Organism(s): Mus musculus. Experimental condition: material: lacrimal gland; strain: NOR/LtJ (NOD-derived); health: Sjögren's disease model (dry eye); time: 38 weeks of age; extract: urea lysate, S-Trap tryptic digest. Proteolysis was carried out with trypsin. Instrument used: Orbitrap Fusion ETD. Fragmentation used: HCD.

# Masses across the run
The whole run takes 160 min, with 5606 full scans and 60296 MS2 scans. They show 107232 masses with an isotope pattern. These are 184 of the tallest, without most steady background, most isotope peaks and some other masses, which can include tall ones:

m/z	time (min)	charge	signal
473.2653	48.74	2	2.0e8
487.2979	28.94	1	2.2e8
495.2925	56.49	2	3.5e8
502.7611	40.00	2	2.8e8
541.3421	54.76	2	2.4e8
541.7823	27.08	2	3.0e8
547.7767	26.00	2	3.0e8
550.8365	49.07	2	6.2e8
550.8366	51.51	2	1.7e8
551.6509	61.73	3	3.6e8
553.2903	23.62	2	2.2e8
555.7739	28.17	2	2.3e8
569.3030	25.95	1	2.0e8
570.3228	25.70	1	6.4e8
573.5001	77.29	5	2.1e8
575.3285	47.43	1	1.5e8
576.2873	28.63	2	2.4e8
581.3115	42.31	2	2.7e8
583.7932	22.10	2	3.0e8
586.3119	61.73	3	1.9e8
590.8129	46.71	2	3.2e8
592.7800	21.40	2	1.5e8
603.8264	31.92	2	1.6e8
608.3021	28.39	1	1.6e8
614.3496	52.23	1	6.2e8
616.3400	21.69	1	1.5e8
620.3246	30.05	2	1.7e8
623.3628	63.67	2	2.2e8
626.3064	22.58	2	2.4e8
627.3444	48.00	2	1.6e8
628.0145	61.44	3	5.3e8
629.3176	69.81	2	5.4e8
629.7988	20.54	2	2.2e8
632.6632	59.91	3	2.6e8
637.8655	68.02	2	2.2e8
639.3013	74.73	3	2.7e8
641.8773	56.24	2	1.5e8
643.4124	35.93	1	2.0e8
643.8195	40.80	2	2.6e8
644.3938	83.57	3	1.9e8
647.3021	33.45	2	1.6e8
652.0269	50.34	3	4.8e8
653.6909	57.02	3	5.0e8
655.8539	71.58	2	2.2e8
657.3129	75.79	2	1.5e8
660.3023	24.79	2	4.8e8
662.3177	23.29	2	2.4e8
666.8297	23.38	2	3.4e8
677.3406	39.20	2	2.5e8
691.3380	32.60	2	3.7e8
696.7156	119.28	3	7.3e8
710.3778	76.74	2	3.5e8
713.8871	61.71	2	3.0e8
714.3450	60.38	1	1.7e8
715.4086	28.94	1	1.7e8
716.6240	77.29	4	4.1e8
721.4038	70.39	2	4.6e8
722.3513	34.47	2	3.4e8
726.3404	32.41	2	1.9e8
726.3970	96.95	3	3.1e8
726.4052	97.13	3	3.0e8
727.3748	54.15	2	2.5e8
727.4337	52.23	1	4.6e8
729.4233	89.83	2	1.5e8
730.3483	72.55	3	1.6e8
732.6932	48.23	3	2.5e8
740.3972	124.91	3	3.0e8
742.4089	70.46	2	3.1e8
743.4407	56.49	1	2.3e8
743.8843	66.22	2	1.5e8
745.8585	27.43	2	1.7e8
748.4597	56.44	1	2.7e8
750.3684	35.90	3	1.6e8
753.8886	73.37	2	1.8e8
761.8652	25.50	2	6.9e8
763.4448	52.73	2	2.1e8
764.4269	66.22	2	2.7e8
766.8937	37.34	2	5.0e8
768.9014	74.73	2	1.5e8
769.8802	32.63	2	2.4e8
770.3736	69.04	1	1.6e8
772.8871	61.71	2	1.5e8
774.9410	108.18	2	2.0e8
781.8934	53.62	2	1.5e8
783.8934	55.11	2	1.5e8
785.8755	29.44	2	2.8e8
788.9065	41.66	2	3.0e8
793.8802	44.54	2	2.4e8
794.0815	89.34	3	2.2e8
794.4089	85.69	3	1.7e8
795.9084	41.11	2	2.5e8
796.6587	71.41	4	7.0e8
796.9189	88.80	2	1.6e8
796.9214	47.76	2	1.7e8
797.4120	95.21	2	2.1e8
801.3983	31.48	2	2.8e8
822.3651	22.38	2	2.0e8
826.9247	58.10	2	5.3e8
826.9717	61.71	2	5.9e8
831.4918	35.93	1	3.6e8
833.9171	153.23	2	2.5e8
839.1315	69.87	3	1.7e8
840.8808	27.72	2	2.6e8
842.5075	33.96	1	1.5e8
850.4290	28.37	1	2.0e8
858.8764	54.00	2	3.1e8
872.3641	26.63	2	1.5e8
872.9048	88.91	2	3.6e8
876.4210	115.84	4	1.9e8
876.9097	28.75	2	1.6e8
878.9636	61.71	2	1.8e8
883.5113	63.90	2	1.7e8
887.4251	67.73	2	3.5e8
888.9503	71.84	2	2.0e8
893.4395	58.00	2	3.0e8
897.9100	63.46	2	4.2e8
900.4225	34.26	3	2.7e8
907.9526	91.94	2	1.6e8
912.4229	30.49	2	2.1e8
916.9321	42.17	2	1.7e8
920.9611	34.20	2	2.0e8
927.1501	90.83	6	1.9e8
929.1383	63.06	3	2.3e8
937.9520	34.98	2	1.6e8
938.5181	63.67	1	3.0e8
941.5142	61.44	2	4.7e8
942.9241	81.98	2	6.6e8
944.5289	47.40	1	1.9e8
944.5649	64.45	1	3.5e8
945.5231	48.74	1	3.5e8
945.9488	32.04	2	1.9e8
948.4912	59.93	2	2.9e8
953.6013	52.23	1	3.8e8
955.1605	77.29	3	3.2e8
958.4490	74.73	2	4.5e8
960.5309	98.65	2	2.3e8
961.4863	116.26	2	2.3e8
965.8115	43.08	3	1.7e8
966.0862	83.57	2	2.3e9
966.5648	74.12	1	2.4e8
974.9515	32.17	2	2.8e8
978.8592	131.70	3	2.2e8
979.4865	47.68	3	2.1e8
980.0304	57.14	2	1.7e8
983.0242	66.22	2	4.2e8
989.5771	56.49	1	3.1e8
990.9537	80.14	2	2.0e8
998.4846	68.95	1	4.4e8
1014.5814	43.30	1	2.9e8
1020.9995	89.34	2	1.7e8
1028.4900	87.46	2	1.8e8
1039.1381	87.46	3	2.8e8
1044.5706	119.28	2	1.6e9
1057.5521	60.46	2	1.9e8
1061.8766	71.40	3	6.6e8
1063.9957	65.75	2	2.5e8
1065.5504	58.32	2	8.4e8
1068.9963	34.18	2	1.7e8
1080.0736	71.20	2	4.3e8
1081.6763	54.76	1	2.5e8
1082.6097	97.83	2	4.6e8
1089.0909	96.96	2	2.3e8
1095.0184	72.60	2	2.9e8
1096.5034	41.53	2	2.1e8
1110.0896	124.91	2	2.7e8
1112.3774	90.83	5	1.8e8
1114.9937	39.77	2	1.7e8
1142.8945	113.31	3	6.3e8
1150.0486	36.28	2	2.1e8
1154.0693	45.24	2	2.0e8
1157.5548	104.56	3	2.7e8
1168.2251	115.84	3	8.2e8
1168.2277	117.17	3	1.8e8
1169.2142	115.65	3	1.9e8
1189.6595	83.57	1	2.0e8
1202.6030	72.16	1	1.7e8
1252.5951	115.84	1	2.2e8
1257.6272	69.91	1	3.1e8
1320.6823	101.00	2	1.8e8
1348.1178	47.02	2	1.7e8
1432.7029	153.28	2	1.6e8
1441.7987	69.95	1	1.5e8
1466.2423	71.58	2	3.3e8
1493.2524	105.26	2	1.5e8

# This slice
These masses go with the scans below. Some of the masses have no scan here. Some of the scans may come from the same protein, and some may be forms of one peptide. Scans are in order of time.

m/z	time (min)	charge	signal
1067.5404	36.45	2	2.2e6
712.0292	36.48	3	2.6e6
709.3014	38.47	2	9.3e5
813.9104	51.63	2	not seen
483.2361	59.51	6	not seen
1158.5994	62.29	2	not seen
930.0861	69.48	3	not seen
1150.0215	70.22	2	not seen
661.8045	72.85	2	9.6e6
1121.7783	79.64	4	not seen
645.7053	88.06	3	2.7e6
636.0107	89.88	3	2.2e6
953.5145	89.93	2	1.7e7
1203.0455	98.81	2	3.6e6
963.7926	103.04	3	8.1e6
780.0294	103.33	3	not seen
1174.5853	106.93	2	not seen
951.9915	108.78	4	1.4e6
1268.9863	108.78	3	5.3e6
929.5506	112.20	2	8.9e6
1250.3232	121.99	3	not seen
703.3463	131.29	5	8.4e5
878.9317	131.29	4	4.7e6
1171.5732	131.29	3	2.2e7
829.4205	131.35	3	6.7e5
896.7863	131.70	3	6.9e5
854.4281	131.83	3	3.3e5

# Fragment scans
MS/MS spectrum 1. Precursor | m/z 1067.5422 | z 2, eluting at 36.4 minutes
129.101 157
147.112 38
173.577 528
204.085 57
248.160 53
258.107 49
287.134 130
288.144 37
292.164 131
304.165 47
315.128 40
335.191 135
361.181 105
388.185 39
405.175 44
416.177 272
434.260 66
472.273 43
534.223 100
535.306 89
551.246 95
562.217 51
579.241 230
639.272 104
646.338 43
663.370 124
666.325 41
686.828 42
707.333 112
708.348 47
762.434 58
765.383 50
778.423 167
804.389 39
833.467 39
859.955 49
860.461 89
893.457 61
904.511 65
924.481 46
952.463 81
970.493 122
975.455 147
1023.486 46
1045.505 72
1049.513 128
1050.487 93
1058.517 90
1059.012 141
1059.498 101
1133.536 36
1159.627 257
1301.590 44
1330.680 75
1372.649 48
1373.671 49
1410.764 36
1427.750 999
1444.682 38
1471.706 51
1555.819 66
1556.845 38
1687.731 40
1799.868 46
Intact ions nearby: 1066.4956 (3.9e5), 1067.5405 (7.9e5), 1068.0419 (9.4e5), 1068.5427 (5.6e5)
Annotation:
147.112  y1 +K
248.160  y2 +T
335.191  y3 +S
434.260  y4 +V
535.306  y5 +T
663.370  y6 +Q
762.434  y7 +V
833.467  y8 +A
904.511  y9 +A
1159.627  y12 +PSA
1330.680  y14 +GN
1427.750  y15 +P
1555.819  y16 +K
778.423  y16^2
859.955  y17^2 +Y
924.481  y18^2 +E
287.134  b3 +TGQ
416.177  b4 +E
579.241  b5 +Y
707.333  b6 +K
804.389  b7 +P
975.455  b9 +GN
1301.590  b13
1372.649  b14 +A
686.828  b14^2
1471.706  b15 +V
1799.868  b18 +QTV
129.101  y1-18
646.338  y6-17
562.217  b5-17
551.246  a5
1059.012  precursor-17^2
258.107  int. QE
292.164  int. YK
315.128  int. GQE
860.461  y17^2 13C
Best hit: TGQEYKPGNPSAAAVQTVSTK 0.99

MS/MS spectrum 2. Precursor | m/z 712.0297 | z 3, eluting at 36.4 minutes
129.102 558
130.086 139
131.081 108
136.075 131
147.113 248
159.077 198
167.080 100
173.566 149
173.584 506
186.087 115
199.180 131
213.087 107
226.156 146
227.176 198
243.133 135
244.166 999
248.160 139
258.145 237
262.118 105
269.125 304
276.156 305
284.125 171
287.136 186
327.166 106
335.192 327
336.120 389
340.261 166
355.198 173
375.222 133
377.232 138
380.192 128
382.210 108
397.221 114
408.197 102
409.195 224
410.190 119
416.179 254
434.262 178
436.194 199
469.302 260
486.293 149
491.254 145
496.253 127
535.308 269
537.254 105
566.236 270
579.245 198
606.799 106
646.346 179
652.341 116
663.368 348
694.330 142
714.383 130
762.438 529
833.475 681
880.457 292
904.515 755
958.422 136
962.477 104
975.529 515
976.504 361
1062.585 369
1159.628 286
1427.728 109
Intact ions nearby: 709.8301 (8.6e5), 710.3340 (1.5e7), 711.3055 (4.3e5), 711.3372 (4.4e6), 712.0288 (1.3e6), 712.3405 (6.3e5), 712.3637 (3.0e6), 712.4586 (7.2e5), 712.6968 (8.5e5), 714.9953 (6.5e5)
The same neutral mass as scan 1, in a different charge state and at about the same time. Recurring here: scan 1's y4, y5, y6, y7, y8, y9, y12 and y15.
Annotation:
147.113  y1 +K
248.160  y2 +T
335.192  y3 +S
434.262  y4 +V
535.308  y5 +T
663.368  y6 +Q
762.438  y7 +V
833.475  y8 +A
904.515  y9 +A
1062.585  y11 +SA
1159.628  y12 +P
1427.728  y15 +PGN
714.383  y15^2
159.077  b2 +TG
287.136  b3 +Q
416.179  b4 +E
579.245  b5 +Y
129.102  y1-18
130.086  y1-17
646.346  y6-17
269.125  b3-18
958.422  b9-17
131.081  a2
186.087  int. GQ
226.156  int. KP
327.166  int. PSAA
397.221  int. KPGN
136.075  Imm-Y
Best hit: TGQEYKPGNPSAAAVQTVSTK 0.99

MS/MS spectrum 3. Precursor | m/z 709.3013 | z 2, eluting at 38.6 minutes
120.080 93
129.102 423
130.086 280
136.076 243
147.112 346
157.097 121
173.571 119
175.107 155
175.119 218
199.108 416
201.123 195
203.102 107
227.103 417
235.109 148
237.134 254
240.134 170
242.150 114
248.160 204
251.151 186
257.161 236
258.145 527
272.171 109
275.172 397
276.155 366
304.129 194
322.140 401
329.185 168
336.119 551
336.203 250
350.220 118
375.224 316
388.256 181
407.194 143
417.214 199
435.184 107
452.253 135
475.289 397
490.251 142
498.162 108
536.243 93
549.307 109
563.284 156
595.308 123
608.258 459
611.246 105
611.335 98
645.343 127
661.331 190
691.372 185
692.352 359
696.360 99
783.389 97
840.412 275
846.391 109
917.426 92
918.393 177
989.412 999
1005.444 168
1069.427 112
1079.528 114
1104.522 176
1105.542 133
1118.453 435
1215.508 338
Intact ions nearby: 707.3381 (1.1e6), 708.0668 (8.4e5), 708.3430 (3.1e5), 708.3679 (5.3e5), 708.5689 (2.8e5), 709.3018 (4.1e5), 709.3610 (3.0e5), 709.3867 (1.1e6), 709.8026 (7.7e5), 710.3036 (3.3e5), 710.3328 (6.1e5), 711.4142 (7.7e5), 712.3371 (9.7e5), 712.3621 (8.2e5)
Annotation:
147.112  y1 +K
276.155  y2 +E
375.224  y3 +V
595.308  y5 +GY
696.360  y6 +T
783.389  y7 +S
840.412  y8 +G
989.412  y9 +C(+45.99)
1118.453  y10 +E
1215.508  y11 +P
608.258  y11^2
203.102  b2 +TT
129.102  y1-18
130.086  y1-17
258.145  y2-18
175.107  a2
304.129  int. TGY-18
322.140  int. TGY
136.076  Imm-Y
Best hit: TTPEC(+45.99)GSTGYVEK 0.99

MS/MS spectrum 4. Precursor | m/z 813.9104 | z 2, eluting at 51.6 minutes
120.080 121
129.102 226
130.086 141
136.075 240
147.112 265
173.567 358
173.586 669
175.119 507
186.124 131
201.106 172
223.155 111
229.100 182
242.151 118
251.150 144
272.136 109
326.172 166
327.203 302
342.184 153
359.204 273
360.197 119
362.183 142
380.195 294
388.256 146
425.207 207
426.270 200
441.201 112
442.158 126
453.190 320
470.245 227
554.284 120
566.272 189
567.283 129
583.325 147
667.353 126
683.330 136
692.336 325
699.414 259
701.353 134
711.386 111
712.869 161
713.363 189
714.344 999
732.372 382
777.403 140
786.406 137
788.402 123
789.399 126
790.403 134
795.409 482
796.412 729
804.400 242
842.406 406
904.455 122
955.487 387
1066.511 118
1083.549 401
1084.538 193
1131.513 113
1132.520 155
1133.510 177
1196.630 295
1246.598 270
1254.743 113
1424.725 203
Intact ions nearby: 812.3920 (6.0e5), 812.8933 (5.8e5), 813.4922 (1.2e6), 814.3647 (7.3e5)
Annotation:
175.119  y1 +R
359.204  y3 +PS
714.344  y6 +PEE
842.406  y7 +Q
955.487  y8 +L
1083.549  y9 +Q
1196.630  y10 +L
1424.725  y12 +PM
712.869  y12^2
470.245  y4-18
1066.511  y9-17
342.184  int. PML
711.386  int. PMLQLQ
Best hit: TTPMLQLQPEEPSR 0.99
Probably co-isolated: ELHLNDNPMGDAGLK (2+), giving y1 147.112, b3 380.195, y4 388.256, y8 788.402, y11 1131.513

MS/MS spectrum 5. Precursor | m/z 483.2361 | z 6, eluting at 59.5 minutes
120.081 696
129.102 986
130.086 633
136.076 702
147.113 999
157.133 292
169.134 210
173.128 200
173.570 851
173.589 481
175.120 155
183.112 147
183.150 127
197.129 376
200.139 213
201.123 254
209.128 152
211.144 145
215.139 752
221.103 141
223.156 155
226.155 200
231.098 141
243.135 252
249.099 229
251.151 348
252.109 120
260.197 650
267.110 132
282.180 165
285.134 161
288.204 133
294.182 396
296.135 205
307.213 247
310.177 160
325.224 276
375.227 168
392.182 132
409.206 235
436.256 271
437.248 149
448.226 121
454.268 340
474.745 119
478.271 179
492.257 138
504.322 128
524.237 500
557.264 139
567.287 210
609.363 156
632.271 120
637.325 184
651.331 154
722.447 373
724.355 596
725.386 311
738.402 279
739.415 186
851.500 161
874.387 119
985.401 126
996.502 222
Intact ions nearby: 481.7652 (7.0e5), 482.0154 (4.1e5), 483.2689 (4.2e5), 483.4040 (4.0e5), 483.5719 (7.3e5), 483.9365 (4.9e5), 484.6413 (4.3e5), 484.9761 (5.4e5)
Annotation:
147.113  y1 +K
260.197  y2 +L
632.271  y10^2
226.155  b2 +KP
325.224  b3 +V
454.268  b4 +E
129.102  y1-18
130.086  y1-17
209.128  b2-17
307.213  b3-18
436.256  b4-18
724.355  precursor^4
296.135  int. GTH
120.081  Imm-F
136.076  Imm-Y
Best hit: KPVELGTHLQDYHIHGFDHNFC(+45.99)LK 0.90

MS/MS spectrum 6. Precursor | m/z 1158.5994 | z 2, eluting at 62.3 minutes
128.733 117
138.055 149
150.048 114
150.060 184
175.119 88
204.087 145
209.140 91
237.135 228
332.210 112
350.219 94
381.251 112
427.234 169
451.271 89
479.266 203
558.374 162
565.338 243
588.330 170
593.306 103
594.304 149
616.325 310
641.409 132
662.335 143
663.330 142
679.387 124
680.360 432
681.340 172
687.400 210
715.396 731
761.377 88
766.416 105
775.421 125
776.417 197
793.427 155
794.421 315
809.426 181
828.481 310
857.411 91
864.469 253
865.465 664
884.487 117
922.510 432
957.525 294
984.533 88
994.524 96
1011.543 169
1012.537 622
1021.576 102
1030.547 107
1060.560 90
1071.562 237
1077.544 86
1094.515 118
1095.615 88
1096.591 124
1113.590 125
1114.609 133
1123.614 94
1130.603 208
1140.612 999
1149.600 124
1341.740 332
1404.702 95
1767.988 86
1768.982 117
Annotation:
1060.560  y11
1341.740  y14 +PAI
884.487  y18^2
381.251  b4-18
1149.600  precursor-17^2
Best hit: VLSVC(+45.99)PSNKPAIVEAGGMQALGK via the M+1 peak 0.50; else LIHELEEERHLRLQSEER 0.15; else another sequence or form 0.35
Another sequence also explains some of the peaks.

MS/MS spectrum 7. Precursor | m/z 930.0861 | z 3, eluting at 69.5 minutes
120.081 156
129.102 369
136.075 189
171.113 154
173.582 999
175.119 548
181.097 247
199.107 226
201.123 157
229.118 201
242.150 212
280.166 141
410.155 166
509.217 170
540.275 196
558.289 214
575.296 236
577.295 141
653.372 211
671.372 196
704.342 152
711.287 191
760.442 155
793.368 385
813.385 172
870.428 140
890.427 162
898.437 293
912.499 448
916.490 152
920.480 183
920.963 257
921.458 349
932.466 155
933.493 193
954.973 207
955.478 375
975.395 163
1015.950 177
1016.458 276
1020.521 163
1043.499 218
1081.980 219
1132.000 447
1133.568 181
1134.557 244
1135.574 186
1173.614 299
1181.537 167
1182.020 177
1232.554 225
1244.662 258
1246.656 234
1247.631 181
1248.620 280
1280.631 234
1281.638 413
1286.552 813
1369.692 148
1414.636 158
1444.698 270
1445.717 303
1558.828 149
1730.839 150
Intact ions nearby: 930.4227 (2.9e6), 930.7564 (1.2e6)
Annotation:
410.155  y4
509.217  y5 +V
711.287  y7 +SD
975.395  y9 +TY
1286.552  y12 +PDV
1414.636  y13 +K
1015.950  y18^2
1132.000  y20^2 +TM
1181.537  y21^2 +V
229.118  b2 +ID
129.102  y1-18
898.437  b16-18^2
201.123  a2
136.075  Imm-Y
1016.458  y18^2 13C
Best hit: IDPTVTMMQVEEKPDVTYSDVGGC(+45.99)K 0.90

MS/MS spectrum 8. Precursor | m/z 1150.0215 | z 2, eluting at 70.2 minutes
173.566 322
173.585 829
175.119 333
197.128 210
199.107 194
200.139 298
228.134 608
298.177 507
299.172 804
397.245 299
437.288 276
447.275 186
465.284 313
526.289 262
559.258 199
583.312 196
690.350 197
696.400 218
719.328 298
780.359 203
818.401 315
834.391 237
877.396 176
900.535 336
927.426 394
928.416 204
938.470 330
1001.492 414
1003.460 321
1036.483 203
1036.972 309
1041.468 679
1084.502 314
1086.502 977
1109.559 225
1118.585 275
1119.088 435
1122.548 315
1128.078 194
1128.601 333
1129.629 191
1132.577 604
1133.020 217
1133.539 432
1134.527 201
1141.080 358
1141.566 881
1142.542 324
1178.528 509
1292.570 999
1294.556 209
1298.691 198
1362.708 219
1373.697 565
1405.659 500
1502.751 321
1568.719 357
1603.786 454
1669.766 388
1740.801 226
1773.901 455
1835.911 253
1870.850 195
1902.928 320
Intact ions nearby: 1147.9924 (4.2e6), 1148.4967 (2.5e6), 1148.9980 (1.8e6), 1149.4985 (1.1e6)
Annotation:
175.119  y1 +R
780.359  y6
927.426  y7 +F
1041.468  y8 +N
1178.528  y9 +H
1292.570  y10 +N
1405.659  y11 +I
1568.719  y12 +Y
1669.766  y13 +T
1740.801  y14 +A
228.134  b2 +NL
299.172  b3 +A
559.258  b5 +ME
1084.502  y18-17^2
200.139  a2
Best hit: NLAMEATYINHNFSQQC(+45.99)LR 0.99

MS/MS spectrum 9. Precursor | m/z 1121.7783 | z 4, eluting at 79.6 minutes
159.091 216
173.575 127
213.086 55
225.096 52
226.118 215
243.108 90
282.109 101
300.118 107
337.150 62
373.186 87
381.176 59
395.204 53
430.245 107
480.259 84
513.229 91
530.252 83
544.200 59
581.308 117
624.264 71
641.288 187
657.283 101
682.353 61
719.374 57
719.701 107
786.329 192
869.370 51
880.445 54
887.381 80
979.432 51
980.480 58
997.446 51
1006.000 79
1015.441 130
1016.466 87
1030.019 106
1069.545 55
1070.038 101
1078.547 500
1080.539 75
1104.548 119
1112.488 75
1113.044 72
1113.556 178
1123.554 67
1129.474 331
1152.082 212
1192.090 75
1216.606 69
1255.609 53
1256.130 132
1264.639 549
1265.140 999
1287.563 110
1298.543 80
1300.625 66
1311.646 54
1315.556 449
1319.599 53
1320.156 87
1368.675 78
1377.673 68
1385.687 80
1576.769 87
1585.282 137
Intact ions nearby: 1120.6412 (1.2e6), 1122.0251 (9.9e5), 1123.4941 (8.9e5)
Annotation:
480.259  y3 +WFK
581.308  y4 +T
682.353  y5 +T
1030.019  y17^2
1078.547  y18^2 +P
719.374  y18^3
1152.082  y19^2 +F
1264.639  y21^2 +PQ
1385.687  y23^2 +NQ
225.096  b2 +HS
395.204  b4 +GL
544.200  b5 +C(+45.99)
657.283  b6 +L
786.329  b7 +E
887.381  b8 +T
1015.441  b9 +Q
1129.474  b10 +N
1315.556  b11 +W
1069.545  y18-18^2
1070.038  y18-17^2
1256.130  y21-17^2
1320.156  y22-17^2
869.370  b8-18
1287.563  a11
213.086  int. PD
226.118  int. QP
243.108  int. QN
282.109  int. PDS-18
300.118  int. PDS
373.186  int. PQF
513.229  int. PDSVN
641.288  int. PDSVNQ
159.091  Imm-W
1265.140  y21^2 13C
Best hit: HSGLC(+45.99)LETQNWPDSVNQPQFPPALLRPGEEYNHTTWFK via the M+1 peak 0.55; else HSGLC(+45.99)LETQNWPDSVN(+0.98)QPQFPPALLRPGEEYNHTTWFK 0.10; else HSGLC(+45.99)LETQNWPDSVNQPQ(+0.98)FPPALLRPGEEYNHTTWFK 0.10; else HSGLC(+45.99)LETQNWPDSVNQ(+0.98)PQFPPALLRPGEEYNHTTWFK 0.05; else another sequence or form 0.20

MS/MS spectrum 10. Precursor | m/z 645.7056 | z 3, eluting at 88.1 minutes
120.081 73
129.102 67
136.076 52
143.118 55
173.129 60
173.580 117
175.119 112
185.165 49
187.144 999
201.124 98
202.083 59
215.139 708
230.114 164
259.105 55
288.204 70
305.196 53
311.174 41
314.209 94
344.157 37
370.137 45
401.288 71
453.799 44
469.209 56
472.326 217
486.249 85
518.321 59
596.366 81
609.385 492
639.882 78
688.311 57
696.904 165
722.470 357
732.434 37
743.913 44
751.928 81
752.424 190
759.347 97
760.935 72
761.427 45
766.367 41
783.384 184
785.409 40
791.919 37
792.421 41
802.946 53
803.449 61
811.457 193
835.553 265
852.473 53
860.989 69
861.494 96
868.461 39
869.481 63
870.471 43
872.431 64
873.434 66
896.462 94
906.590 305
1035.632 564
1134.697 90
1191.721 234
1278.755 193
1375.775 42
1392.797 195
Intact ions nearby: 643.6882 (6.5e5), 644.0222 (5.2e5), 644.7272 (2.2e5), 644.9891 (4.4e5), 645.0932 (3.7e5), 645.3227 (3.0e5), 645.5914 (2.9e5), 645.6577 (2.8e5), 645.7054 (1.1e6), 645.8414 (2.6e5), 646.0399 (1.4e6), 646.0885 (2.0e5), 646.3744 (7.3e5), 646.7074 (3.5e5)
Annotation:
175.119  y1 +R
288.204  y2 +L
401.288  y3 +I
472.326  y4 +A
609.385  y5 +H
305.196  y5^2
722.470  y6 +I
835.553  y7 +L
906.590  y8 +A
453.799  y8^2
1035.632  y9 +E
518.321  y9^2
1134.697  y10 +V
1191.721  y11 +G
596.366  y11^2
1278.755  y12 +S
639.882  y12^2
1392.797  y13 +N
696.904  y13^2
760.935  y14^2 +Q
811.457  y15^2 +T
860.989  y16^2 +V
215.139  b2 +TL
314.209  b3 +V
1375.775  y13-17
751.928  y14-18^2
752.424  y14-17^2
802.946  y15-17^2
852.473  y16-17^2
187.144  a2
173.129  int. VT-28
201.124  int. VT
202.083  int. NS
230.114  int. TQ
259.105  int. NSG
344.157  int. TQN
803.449  y15-17^2 13C
861.494  y16^2 13C
Best hit: TLVTQNSGVEALIHAILR 0.99

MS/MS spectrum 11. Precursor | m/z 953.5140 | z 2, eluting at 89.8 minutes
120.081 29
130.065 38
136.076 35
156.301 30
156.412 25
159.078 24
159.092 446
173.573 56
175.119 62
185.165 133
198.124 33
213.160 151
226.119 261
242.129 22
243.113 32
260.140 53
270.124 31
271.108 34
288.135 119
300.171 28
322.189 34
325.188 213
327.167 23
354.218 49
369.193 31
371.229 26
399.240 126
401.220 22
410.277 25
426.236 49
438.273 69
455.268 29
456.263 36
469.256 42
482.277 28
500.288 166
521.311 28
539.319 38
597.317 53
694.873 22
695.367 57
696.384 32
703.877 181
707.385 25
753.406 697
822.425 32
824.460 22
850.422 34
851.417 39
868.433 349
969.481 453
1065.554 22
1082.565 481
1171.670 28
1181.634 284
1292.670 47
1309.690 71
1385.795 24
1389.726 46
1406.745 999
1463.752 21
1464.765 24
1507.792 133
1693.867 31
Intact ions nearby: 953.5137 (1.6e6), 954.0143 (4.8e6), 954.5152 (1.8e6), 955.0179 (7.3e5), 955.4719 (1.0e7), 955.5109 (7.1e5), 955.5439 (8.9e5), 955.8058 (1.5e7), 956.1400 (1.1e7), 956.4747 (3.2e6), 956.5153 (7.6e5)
Annotation:
175.119  y1 +R
322.189  y2 +F
469.256  y3 +F
597.317  y4 +Q
696.384  y5 +V
753.406  y6 +G
868.433  y7 +N(+0.98)
969.481  y8 +T
1082.565  y9 +L
1181.634  y10 +V
1406.745  y12 +PQ
703.877  y12^2
1507.792  y13 +T
1693.867  y14 +W
213.160  b2 +VL
399.240  b3 +W
500.288  b4 +T
1389.726  y12-17
694.873  y12-18^2
695.367  y12-17^2
482.277  b4-18
707.385  b6-18
185.165  a2
198.124  int. PQ-28
226.119  int. PQ
260.140  int. WT-28
270.124  int. WT-18
288.135  int. WT
300.171  int. LW
325.188  int. PQV
327.167  int. TPQ
401.220  int. LWT
426.236  int. TPQV
438.273  int. PQVL
539.319  int. PQVLT
120.081  Imm-F
159.092  Imm-W
Best hit: VLWTPQVLTN(+0.98)GVQFFR 0.99

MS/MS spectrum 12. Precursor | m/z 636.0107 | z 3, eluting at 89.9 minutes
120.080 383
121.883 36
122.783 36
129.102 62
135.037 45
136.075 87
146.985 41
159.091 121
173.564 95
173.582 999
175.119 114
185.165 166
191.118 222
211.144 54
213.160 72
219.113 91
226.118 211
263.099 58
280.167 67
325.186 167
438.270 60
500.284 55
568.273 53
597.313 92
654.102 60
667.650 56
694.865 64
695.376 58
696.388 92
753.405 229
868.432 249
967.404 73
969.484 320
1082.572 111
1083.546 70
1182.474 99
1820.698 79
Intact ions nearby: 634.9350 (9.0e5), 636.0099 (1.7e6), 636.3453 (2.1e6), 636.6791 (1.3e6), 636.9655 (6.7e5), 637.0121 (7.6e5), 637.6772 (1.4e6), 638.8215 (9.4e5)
The same neutral mass as scan 11, in a different charge state and at about the same time. Recurring here: that scan's b4, y1, y4, y5, y6, y7, y8 and y9.
Annotation:
175.119  y1 +R
597.313  y4 +QFF
696.388  y5 +V
753.405  y6 +G
868.432  y7 +N(+0.98)
969.484  y8 +T
1082.572  y9 +L
213.160  b2 +VL
500.284  b4 +WT
694.865  y12-18^2
185.165  a2
226.118  int. PQ
325.186  int. PQV
438.270  int. PQVL
120.080  Imm-F
159.091  Imm-W
Best hit: VLWTPQVLTN(+0.98)GVQFFR 0.99

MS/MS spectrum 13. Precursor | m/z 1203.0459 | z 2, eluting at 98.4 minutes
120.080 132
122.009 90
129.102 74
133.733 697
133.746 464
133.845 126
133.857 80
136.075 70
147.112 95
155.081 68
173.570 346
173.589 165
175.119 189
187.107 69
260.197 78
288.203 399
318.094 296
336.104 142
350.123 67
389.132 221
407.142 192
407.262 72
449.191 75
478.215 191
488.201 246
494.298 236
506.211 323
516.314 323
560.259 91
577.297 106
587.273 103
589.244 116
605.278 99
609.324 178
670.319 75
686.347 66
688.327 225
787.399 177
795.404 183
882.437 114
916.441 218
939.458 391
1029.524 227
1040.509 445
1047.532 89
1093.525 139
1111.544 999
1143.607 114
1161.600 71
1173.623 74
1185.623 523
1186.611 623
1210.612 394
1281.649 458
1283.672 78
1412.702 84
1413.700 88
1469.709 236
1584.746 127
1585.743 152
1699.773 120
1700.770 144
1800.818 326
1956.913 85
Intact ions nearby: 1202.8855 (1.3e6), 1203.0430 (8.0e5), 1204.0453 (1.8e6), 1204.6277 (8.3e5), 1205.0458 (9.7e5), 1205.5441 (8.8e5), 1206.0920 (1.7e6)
Annotation:
147.112  y1 +K
260.197  y2 +L
407.262  y3 +F
494.298  y4 +S
609.324  y5 +D
795.404  y6 +W
882.437  y7 +S
939.458  y8 +G
1040.509  y9 +T
1111.544  y10 +A
1210.612  y11 +V
1281.649  y12 +A
1412.702  y13 +M
1469.709  y14 +G
1584.746  y15 +D
1699.773  y16 +D
1800.818  y17 +T
1956.913  y19 +GV
187.107  b2 +VS
336.104  b3 +C(+45.99)
449.191  b4 +L
506.211  b5 +G
605.278  b6 +V
129.102  y1-18
1093.525  y10-18
318.094  b3-18
488.201  b5-18
587.273  b6-18
478.215  a5
350.123  int. SC(+45.99)L
389.132  int. TDDG
407.142  int. SC(+45.99)LG
120.080  Imm-F
1413.700  y13 13C
1585.743  y15 13C
1700.770  y16 13C
Best hit: VSC(+45.99)LGVTDDGMAVATGSWDSFLK 0.99

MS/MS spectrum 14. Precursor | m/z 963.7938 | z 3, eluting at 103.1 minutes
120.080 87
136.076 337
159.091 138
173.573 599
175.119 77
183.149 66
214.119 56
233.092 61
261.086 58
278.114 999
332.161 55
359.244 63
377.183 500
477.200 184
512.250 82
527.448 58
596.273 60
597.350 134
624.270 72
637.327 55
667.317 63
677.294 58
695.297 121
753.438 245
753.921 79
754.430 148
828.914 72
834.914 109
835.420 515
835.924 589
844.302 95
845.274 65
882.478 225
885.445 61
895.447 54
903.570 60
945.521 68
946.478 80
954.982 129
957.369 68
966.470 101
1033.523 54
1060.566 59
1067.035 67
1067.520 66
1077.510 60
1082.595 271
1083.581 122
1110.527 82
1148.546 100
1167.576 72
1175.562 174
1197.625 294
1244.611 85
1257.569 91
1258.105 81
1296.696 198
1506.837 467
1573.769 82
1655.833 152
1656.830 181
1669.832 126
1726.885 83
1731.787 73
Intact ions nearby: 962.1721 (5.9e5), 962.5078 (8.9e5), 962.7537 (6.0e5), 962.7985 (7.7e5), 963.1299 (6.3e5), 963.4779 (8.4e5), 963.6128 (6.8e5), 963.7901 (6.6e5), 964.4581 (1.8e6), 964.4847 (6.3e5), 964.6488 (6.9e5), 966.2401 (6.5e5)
Annotation:
175.119  y1 +R
359.244  y3 +AL
597.350  y5 +TH
753.438  y7 +GV
882.478  y8 +E
1082.595  y10 +SI
1197.625  y11 +D
1296.696  y12 +V
1506.837  y14 +PI
753.921  y14^2
1655.833  y15 +C(+45.99)
1726.885  y16 +A
1175.562  y21^2
278.114  b2 +YN
377.183  b3 +V
1067.520  y19-18^2
261.086  b2-17
1257.569  b22-17^2
214.119  int. NV
477.200  int. PTYD
624.270  int. PTYDF
120.080  Imm-F
136.076  Imm-Y
1656.830  y15 13C
Best hit: YNVYPTYDFAC(+45.99)PIVDSIEGVTHALR 0.99

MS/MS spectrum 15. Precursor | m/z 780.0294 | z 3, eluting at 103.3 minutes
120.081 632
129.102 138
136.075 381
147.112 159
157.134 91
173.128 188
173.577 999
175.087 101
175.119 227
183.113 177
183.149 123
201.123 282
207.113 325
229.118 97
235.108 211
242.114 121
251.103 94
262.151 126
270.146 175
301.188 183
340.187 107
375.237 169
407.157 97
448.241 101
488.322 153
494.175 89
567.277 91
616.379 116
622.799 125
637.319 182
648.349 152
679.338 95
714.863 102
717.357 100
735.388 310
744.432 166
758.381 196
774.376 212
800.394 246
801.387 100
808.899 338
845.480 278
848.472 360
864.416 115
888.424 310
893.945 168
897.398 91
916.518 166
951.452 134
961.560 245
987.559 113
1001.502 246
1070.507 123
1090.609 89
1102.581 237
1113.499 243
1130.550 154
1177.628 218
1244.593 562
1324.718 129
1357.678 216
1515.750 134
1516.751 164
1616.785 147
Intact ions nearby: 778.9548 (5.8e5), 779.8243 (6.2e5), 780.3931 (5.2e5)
Annotation:
175.119  y1 +R
375.237  y3 +SL
488.322  y4 +L
637.319  y5 +C(+45.99)
774.376  y6 +H
888.424  y7 +N
1001.502  y8 +L
1130.550  y9 +E
1244.593  y10 +N
622.799  y10^2
1357.678  y11 +I
679.338  y11^2
714.863  y12^2 +A
1515.750  y13 +S
758.381  y13^2
1616.785  y14 +T
808.899  y14^2
893.945  y16^2 +GL
951.452  y17^2 +D
201.123  b2 +LS
800.394  y14-17^2
183.113  b2-18
270.146  b3-18
173.128  a2
1516.751  y13 13C
Best hit: LSSC(+45.99)DGLTSAINELNHC(+45.99)LSLR 0.99

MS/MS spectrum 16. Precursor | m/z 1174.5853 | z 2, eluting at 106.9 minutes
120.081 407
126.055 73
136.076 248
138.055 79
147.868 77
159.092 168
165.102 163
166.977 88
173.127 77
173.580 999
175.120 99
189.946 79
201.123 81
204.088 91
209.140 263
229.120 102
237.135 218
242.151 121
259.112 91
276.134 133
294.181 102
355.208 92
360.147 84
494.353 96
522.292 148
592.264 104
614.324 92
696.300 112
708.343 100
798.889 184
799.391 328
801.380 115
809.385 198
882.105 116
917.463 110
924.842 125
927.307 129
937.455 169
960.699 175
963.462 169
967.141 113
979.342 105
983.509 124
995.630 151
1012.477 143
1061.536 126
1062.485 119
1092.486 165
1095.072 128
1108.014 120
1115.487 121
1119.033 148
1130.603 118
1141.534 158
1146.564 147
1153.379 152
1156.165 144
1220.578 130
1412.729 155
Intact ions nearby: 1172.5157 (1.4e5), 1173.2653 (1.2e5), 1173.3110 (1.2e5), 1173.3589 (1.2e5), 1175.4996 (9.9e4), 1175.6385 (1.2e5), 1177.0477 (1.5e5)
Annotation:
294.181  y2 +FK
522.292  y4 +EV
237.135  b2 +HV
696.300  b6
809.385  b7 +I
937.455  b8 +Q
1141.534  b10 +GF
798.889  b14^2
209.140  a2
120.081  Imm-F
799.391  b14^2 13C
Best hit: HVSDEQIQGFVENLMVEVFK 0.90

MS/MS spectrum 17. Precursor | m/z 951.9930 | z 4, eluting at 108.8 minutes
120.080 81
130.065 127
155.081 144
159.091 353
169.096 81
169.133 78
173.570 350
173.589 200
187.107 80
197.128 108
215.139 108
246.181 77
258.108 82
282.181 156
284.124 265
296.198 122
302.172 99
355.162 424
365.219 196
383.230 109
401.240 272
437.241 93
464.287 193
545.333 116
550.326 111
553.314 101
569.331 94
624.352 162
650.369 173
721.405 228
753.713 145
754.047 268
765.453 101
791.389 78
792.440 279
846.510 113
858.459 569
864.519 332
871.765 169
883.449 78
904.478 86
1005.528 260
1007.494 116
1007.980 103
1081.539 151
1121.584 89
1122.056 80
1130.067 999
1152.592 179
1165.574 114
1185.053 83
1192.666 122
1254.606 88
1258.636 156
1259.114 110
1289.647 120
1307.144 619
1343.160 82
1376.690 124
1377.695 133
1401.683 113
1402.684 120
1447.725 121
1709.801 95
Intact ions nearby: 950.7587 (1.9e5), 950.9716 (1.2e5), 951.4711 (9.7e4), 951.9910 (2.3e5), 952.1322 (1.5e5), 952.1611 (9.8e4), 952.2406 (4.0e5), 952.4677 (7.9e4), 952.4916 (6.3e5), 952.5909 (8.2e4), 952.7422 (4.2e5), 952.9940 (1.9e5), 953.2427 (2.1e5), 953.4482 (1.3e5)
Annotation:
246.181  y2 +VK
545.333  y5 +GLE
858.459  y8 +PSE
1005.528  y9 +F
1152.592  y10 +F
1289.647  y11 +H
1376.690  y12 +S
1447.725  y13 +A
1709.801  y15 +C(+45.99)L
1081.539  y19^2
1130.067  y20^2 +P
753.713  y20^3
1165.574  y21^2 +A
1307.144  y24^2 +PGE
871.765  y24^3
187.107  b2 +VS
401.240  b4 +LT
569.331  b6 +PA
765.453  b8 +PV
864.519  b9 +V
1192.666  b12 +WAA
169.096  b2-18
282.181  b3-18
383.230  b4-18
846.510  b9-18
155.081  int. PG
169.133  int. PV-28
197.128  int. PV
215.139  int. LT
258.108  int. GEA
284.124  int. PGE
296.198  int. PVV
302.172  int. SLT
355.162  int. APGE
365.219  int. PAPV
437.241  int. PPEL
464.287  int. PAPVV
550.326  int. PPELL
553.314  int. PVVWA
624.352  int. PVVWAA
650.369  int. PAPVVW
120.080  Imm-F
159.091  Imm-W
754.047  y20^3 13C
1377.695  y12 13C
Best hit: VSLTPAPVVWAAPGEAPPELLC(+45.99)LASHFFPSEGLEVK 0.99

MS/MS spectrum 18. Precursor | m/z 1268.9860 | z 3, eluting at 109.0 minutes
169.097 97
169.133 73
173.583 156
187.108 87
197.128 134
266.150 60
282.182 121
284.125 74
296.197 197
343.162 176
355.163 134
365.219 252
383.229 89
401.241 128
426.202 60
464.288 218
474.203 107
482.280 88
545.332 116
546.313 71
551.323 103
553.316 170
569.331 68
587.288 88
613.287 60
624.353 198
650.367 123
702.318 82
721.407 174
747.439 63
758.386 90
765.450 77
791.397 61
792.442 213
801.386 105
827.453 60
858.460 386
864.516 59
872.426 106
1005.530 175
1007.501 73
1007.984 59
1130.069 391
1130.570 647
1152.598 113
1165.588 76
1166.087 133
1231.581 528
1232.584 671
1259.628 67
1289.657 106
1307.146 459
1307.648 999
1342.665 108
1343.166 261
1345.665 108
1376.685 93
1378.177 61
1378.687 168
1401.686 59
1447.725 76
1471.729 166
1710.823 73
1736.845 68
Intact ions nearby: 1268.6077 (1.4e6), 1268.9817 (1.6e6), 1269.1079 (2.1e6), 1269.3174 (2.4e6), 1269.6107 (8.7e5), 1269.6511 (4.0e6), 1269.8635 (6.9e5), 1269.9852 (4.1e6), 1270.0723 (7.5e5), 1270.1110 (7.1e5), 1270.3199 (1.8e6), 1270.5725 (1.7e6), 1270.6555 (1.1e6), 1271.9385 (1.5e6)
The same neutral mass as scan 17, in a different charge state and at about the same time. Shared peaks include that scan's y9, y10, y11, y12, y13, y20^2, y21^2 and y24^2.
Annotation:
545.332  y5
858.460  y8 +PSE
1005.530  y9 +F
1152.598  y10 +F
1289.657  y11 +H
1376.685  y12 +S
1447.725  y13 +A
1130.069  y20^2
1165.588  y21^2 +A
1307.146  y24^2 +PGE
1342.665  y25^2 +A
1378.177  y26^2 +A
187.108  b2 +VS
401.241  b4 +LT
569.331  b6 +PA
765.450  b8 +PV
864.516  b9 +V
169.097  b2-18
282.182  b3-18
383.229  b4-18
551.323  b6-18
747.439  b8-18
266.150  int. PAP
284.125  int. PGE
296.197  int. PVV
355.163  int. APGE
365.219  int. PAPV
464.288  int. PAPVV
482.280  int. PVVW
553.316  int. PVVWA
613.287  int. PSEGLE
624.353  int. PVVWAA
650.367  int. PAPVVW
1130.570  y20^2 13C
1166.087  y21^2 13C
1307.648  y24^2 13C
1343.166  y25^2 13C
1378.687  y26^2 13C
Best hit: VSLTPAPVVWAAPGEAPPELLC(+45.99)LASHFFPSEGLEVK 0.90

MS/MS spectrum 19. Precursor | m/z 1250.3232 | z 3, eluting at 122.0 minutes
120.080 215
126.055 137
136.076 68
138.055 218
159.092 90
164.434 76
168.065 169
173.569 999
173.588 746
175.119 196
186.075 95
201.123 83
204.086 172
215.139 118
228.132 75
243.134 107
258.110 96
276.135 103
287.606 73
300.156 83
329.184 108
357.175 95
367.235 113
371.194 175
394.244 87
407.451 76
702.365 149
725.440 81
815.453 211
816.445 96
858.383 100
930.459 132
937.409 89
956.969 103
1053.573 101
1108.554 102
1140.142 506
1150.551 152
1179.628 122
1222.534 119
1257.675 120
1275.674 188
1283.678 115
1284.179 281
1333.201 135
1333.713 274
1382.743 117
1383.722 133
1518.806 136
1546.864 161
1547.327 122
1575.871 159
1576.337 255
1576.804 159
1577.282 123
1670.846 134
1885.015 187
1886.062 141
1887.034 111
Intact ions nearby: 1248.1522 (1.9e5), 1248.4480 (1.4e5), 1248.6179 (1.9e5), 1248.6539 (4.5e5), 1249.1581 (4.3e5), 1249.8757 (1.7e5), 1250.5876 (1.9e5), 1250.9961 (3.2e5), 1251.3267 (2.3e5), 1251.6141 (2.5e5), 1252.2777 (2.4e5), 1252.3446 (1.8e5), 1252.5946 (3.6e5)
Annotation:
175.119  y1 +R
702.365  y5
815.453  y6 +I
1670.846  y13
956.969  y15^2 +LE
1283.678  y21^2
1333.201  y22^2 +V
1382.743  y23^2 +V
228.132  b3 +VAG
357.175  b4 +E
120.080  Imm-F
159.092  Imm-W
1284.179  y21^2 13C
1333.713  y22^2 13C
Best hit: VAGELEN(+0.98)GTIVVGQLELILEHQSQFLDIWNLNR 0.75; else VAGELENGTIVVGQLELILEHQSQFLDIWNLNR via the M+1 peak 0.10; else another sequence or form 0.15

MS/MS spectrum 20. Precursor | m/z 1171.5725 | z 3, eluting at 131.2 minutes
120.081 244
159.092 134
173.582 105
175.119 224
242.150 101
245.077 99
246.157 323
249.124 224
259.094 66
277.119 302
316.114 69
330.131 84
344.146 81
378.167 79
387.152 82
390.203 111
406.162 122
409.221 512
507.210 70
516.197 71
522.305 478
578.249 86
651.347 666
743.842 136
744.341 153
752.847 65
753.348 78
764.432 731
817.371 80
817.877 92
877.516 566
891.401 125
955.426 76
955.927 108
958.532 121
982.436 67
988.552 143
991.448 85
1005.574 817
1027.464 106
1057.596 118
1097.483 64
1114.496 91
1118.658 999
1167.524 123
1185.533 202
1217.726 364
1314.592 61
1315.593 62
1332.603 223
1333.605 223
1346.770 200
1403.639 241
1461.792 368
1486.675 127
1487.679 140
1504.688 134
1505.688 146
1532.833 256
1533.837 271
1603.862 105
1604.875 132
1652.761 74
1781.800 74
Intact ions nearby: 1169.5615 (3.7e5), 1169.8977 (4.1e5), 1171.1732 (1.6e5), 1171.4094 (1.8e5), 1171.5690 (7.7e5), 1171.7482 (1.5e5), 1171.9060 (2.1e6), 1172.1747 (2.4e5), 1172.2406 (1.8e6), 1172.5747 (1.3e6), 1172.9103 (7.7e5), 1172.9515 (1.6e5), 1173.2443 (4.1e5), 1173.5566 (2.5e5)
Annotation:
175.119  y1 +R
246.157  y2 +A
409.221  y3 +Y
522.305  y4 +L
651.347  y5 +E
764.432  y6 +L
877.516  y7 +I
1005.574  y8 +Q
1118.658  y9 +L
1217.726  y10 +V
1346.770  y11 +E
1461.792  y12 +D
1532.833  y13 +A
1603.862  y14 +A
277.119  b2 +EF
390.203  b3 +L
1027.464  b8
1114.496  b9 +S
1185.533  b10 +A
1332.603  b11 +F
1403.639  b12 +A
1504.688  b13 +T
752.847  b13^2
955.426  b16^2 +FEE
988.552  y8-17
1167.524  b10-18
1314.592  b11-18
1486.675  b13-18
743.842  b13-18^2
744.341  b13-17^2
817.371  b14-18^2
982.436  b17-17^2
249.124  a2
242.150  int. LQ
245.077  int. DE
259.094  int. EE
316.114  int. ADE
330.131  int. EEA
344.146  int. DEV
378.167  int. TFE
387.152  int. EAAD
406.162  int. FEE
507.210  int. TFEE
120.081  Imm-F
159.092  Imm-W
753.348  b13^2 13C
817.877  b14-18^2 13C
955.927  b16^2 13C
1315.593  b11-18 13C
1333.605  b11 13C
1487.679  b13-18 13C
1505.688  b13 13C
1533.837  y13 13C
1604.875  y14 13C
Best hit: EFLWQEGHSAFATFEEAADEVLQILELYAR 0.99

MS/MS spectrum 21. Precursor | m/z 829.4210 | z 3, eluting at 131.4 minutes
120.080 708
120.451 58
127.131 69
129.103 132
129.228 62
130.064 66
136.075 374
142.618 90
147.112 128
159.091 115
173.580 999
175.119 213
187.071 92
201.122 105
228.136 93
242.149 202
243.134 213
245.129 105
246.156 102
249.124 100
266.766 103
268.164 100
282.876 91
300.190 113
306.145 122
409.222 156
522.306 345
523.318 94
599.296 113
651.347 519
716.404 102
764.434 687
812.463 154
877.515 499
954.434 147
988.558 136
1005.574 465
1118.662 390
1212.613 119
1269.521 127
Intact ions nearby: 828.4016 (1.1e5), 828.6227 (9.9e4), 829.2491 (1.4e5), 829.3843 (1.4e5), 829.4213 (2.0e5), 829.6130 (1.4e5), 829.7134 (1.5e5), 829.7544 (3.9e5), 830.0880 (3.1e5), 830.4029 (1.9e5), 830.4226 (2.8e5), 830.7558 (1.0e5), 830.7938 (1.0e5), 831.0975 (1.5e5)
Relative to scan 20, the neutral mass is about 1026.45 Da lighter. Shared peaks include that scan's y2, y3, y4, y5, y6, y7, y8 and y9. Moved by the same mass: scan 20's b11 to 306.145 (b3 here).
Annotation:
175.119  y1 +R
246.156  y2 +A
409.222  y3 +Y
522.306  y4 +L
651.347  y5 +E
764.434  y6 +L
877.515  y7 +I
1005.574  y8 +Q
1118.662  y9 +L
306.145  b3 +SAF
954.434  b9
1269.521  b12 +ADE
988.558  y8-17
187.071  int. AD
242.149  int. LQ
243.134  int. LE
249.124  int. TF
120.080  Imm-F
136.075  Imm-Y
Best hit: SAFATFEEAADEVLQILELYAR 0.99

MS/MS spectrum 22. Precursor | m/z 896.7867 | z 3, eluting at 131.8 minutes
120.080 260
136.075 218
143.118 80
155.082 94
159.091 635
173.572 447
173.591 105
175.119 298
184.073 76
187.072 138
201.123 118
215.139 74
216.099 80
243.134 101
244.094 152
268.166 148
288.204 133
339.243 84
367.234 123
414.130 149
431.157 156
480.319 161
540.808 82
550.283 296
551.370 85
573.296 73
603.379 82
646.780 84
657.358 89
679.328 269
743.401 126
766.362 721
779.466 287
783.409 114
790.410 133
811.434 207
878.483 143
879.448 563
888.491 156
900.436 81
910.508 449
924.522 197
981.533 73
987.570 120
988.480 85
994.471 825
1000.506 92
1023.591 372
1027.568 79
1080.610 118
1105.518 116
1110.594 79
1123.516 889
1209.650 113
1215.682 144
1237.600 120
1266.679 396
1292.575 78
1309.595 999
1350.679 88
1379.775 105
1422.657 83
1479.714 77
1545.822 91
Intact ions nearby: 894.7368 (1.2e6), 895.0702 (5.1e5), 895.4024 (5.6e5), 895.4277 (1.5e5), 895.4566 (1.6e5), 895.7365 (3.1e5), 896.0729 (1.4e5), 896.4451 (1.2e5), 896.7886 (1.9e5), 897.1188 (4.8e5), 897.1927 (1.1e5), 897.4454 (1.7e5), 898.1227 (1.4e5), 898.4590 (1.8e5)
Annotation:
175.119  y1 +R
288.204  y2 +I
550.283  y4 +C(+45.99)L
679.328  y5 +E
766.362  y6 +S
879.448  y7 +L
994.471  y8 +D
1123.516  y9 +E
1309.595  y10 +W
1479.714  y12 +GI
367.234  b4
779.466  b8
910.508  b9 +M
1023.591  b10 +L
1080.610  b11 +G
1209.650  b12 +E
1266.679  b13 +G
1379.775  b14 +I
1105.518  y9-18
1292.575  y10-17
646.780  y10-17^2
1237.600  y22-18^2
155.082  int. PG
187.072  int. GE
201.123  int. LS
244.094  int. GEG
268.166  int. PGI
431.157  int. WED
480.319  int. PGIVL
159.091  Imm-W
Best hit: VPGIVLAEMLGEGIWEDLSEC(+45.99)LIR 0.98

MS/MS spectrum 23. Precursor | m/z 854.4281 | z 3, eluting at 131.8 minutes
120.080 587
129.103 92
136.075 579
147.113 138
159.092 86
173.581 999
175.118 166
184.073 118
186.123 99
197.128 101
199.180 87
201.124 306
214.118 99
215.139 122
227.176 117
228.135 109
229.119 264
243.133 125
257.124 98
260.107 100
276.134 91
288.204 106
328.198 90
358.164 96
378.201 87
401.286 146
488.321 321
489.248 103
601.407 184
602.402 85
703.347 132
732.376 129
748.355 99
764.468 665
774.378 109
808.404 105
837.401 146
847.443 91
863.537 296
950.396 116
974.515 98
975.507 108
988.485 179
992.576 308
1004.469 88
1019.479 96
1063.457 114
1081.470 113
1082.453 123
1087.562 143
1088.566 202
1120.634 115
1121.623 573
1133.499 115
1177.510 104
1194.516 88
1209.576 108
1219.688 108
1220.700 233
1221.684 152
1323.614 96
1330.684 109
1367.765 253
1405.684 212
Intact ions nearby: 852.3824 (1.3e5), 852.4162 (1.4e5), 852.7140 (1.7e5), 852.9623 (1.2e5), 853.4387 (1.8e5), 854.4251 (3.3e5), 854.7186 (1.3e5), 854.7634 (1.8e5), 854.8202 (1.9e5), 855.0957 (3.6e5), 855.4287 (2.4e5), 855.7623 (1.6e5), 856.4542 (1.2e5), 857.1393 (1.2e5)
Annotation:
175.118  y1 +R
288.204  y2 +L
401.286  y3 +L
488.321  y4 +S
601.407  y5 +L
764.468  y6 +Y
863.537  y7 +V
992.576  y8 +E
1121.623  y9 +E
1220.700  y10 +V
1367.765  y11 +F
229.119  b2 +DL
950.396  b8
1194.516  b10 +ML
1177.510  b10-17
201.124  a2
199.180  int. LL-28
227.176  int. LL
260.107  int. MQ
358.164  int. VEE
120.080  Imm-F
136.075  Imm-Y
Best hit: DLMQTTEMMLFVEEVYLSLLR 0.99

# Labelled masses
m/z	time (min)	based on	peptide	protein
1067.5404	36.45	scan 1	TGQEYKPGNPSAAAVQTVSTK	Eprs1
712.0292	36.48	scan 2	TGQEYKPGNPSAAAVQTVSTK	Eprs1
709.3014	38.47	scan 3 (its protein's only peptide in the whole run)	TTPEC(+45.99)GSTGYVEK	Jtb (rests on one peptide)
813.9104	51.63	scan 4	TTPMLQLQPEEPSR	Lama5
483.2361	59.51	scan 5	KPVELGTHLQDYHIHGFDHNFC(+45.99)LK	Galm
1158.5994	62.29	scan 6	VLSVC(+45.99)PSNKPAIVEAGGMQALGK via the M+1 peak (uncertain)	Jup, if the peptide is right
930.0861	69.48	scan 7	IDPTVTMMQVEEKPDVTYSDVGGC(+45.99)K	Psmc2
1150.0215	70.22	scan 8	NLAMEATYINHNFSQQC(+45.99)LR	Eif3d
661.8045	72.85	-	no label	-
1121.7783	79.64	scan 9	HSGLC(+45.99)LETQNWPDSVNQPQFPPALLRPGEEYNHTTWFK via the M+1 peak (modification uncertain)	Galm
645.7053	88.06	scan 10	TLVTQNSGVEALIHAILR	Jup
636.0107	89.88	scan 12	VLWTPQVLTN(+0.98)GVQFFR	Galm
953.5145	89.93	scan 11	VLWTPQVLTN(+0.98)GVQFFR	Galm
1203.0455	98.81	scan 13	VSC(+45.99)LGVTDDGMAVATGSWDSFLK	Gnb2 (or a close relative)
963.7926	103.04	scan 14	YNVYPTYDFAC(+45.99)PIVDSIEGVTHALR	Eprs1
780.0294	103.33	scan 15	LSSC(+45.99)DGLTSAINELNHC(+45.99)LSLR	a variant or close relative of Eprs1
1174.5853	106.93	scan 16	HVSDEQIQGFVENLMVEVFK	Focad
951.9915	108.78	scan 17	VSLTPAPVVWAAPGEAPPELLC(+45.99)LASHFFPSEGLEVK	Tapbp
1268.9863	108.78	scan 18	VSLTPAPVVWAAPGEAPPELLC(+45.99)LASHFFPSEGLEVK	Tapbp
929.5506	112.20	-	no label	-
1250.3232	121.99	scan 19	VAGELEN(+0.98)GTIVVGQLELILEHQSQFLDIWNLNR (modification uncertain)	Rnf213
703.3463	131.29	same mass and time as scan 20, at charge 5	EFLWQEGHSAFATFEEAADEVLQILELYAR	Eprs1
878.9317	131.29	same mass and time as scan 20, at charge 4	EFLWQEGHSAFATFEEAADEVLQILELYAR	Eprs1
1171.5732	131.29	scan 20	EFLWQEGHSAFATFEEAADEVLQILELYAR	Eprs1
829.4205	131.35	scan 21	SAFATFEEAADEVLQILELYAR	Eprs1
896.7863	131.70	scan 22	VPGIVLAEMLGEGIWEDLSEC(+45.99)LIR	Zw10
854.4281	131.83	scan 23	DLMQTTEMMLFVEEVYLSLLR	Focad

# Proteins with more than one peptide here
- Scans 1, 2, 14, 15, 20 and 21: 5 peptides of Bifunctional glutamate/proline--tRNA ligase (Eprs1, Q8CGC7) or of its close relatives.
- Scans 5, 9, 11 and 12: 3 peptides of Galactose mutarotase (Galm, Q8K157). These scans cover residues 116-131, 226-249 and 301-338 of its 342 residues.
- Scans 16 and 23: 2 peptides of Focadhesin (Focad, A2AKG8). These scans cover residues 236-256 and 1473-1492 of its 1798 residues.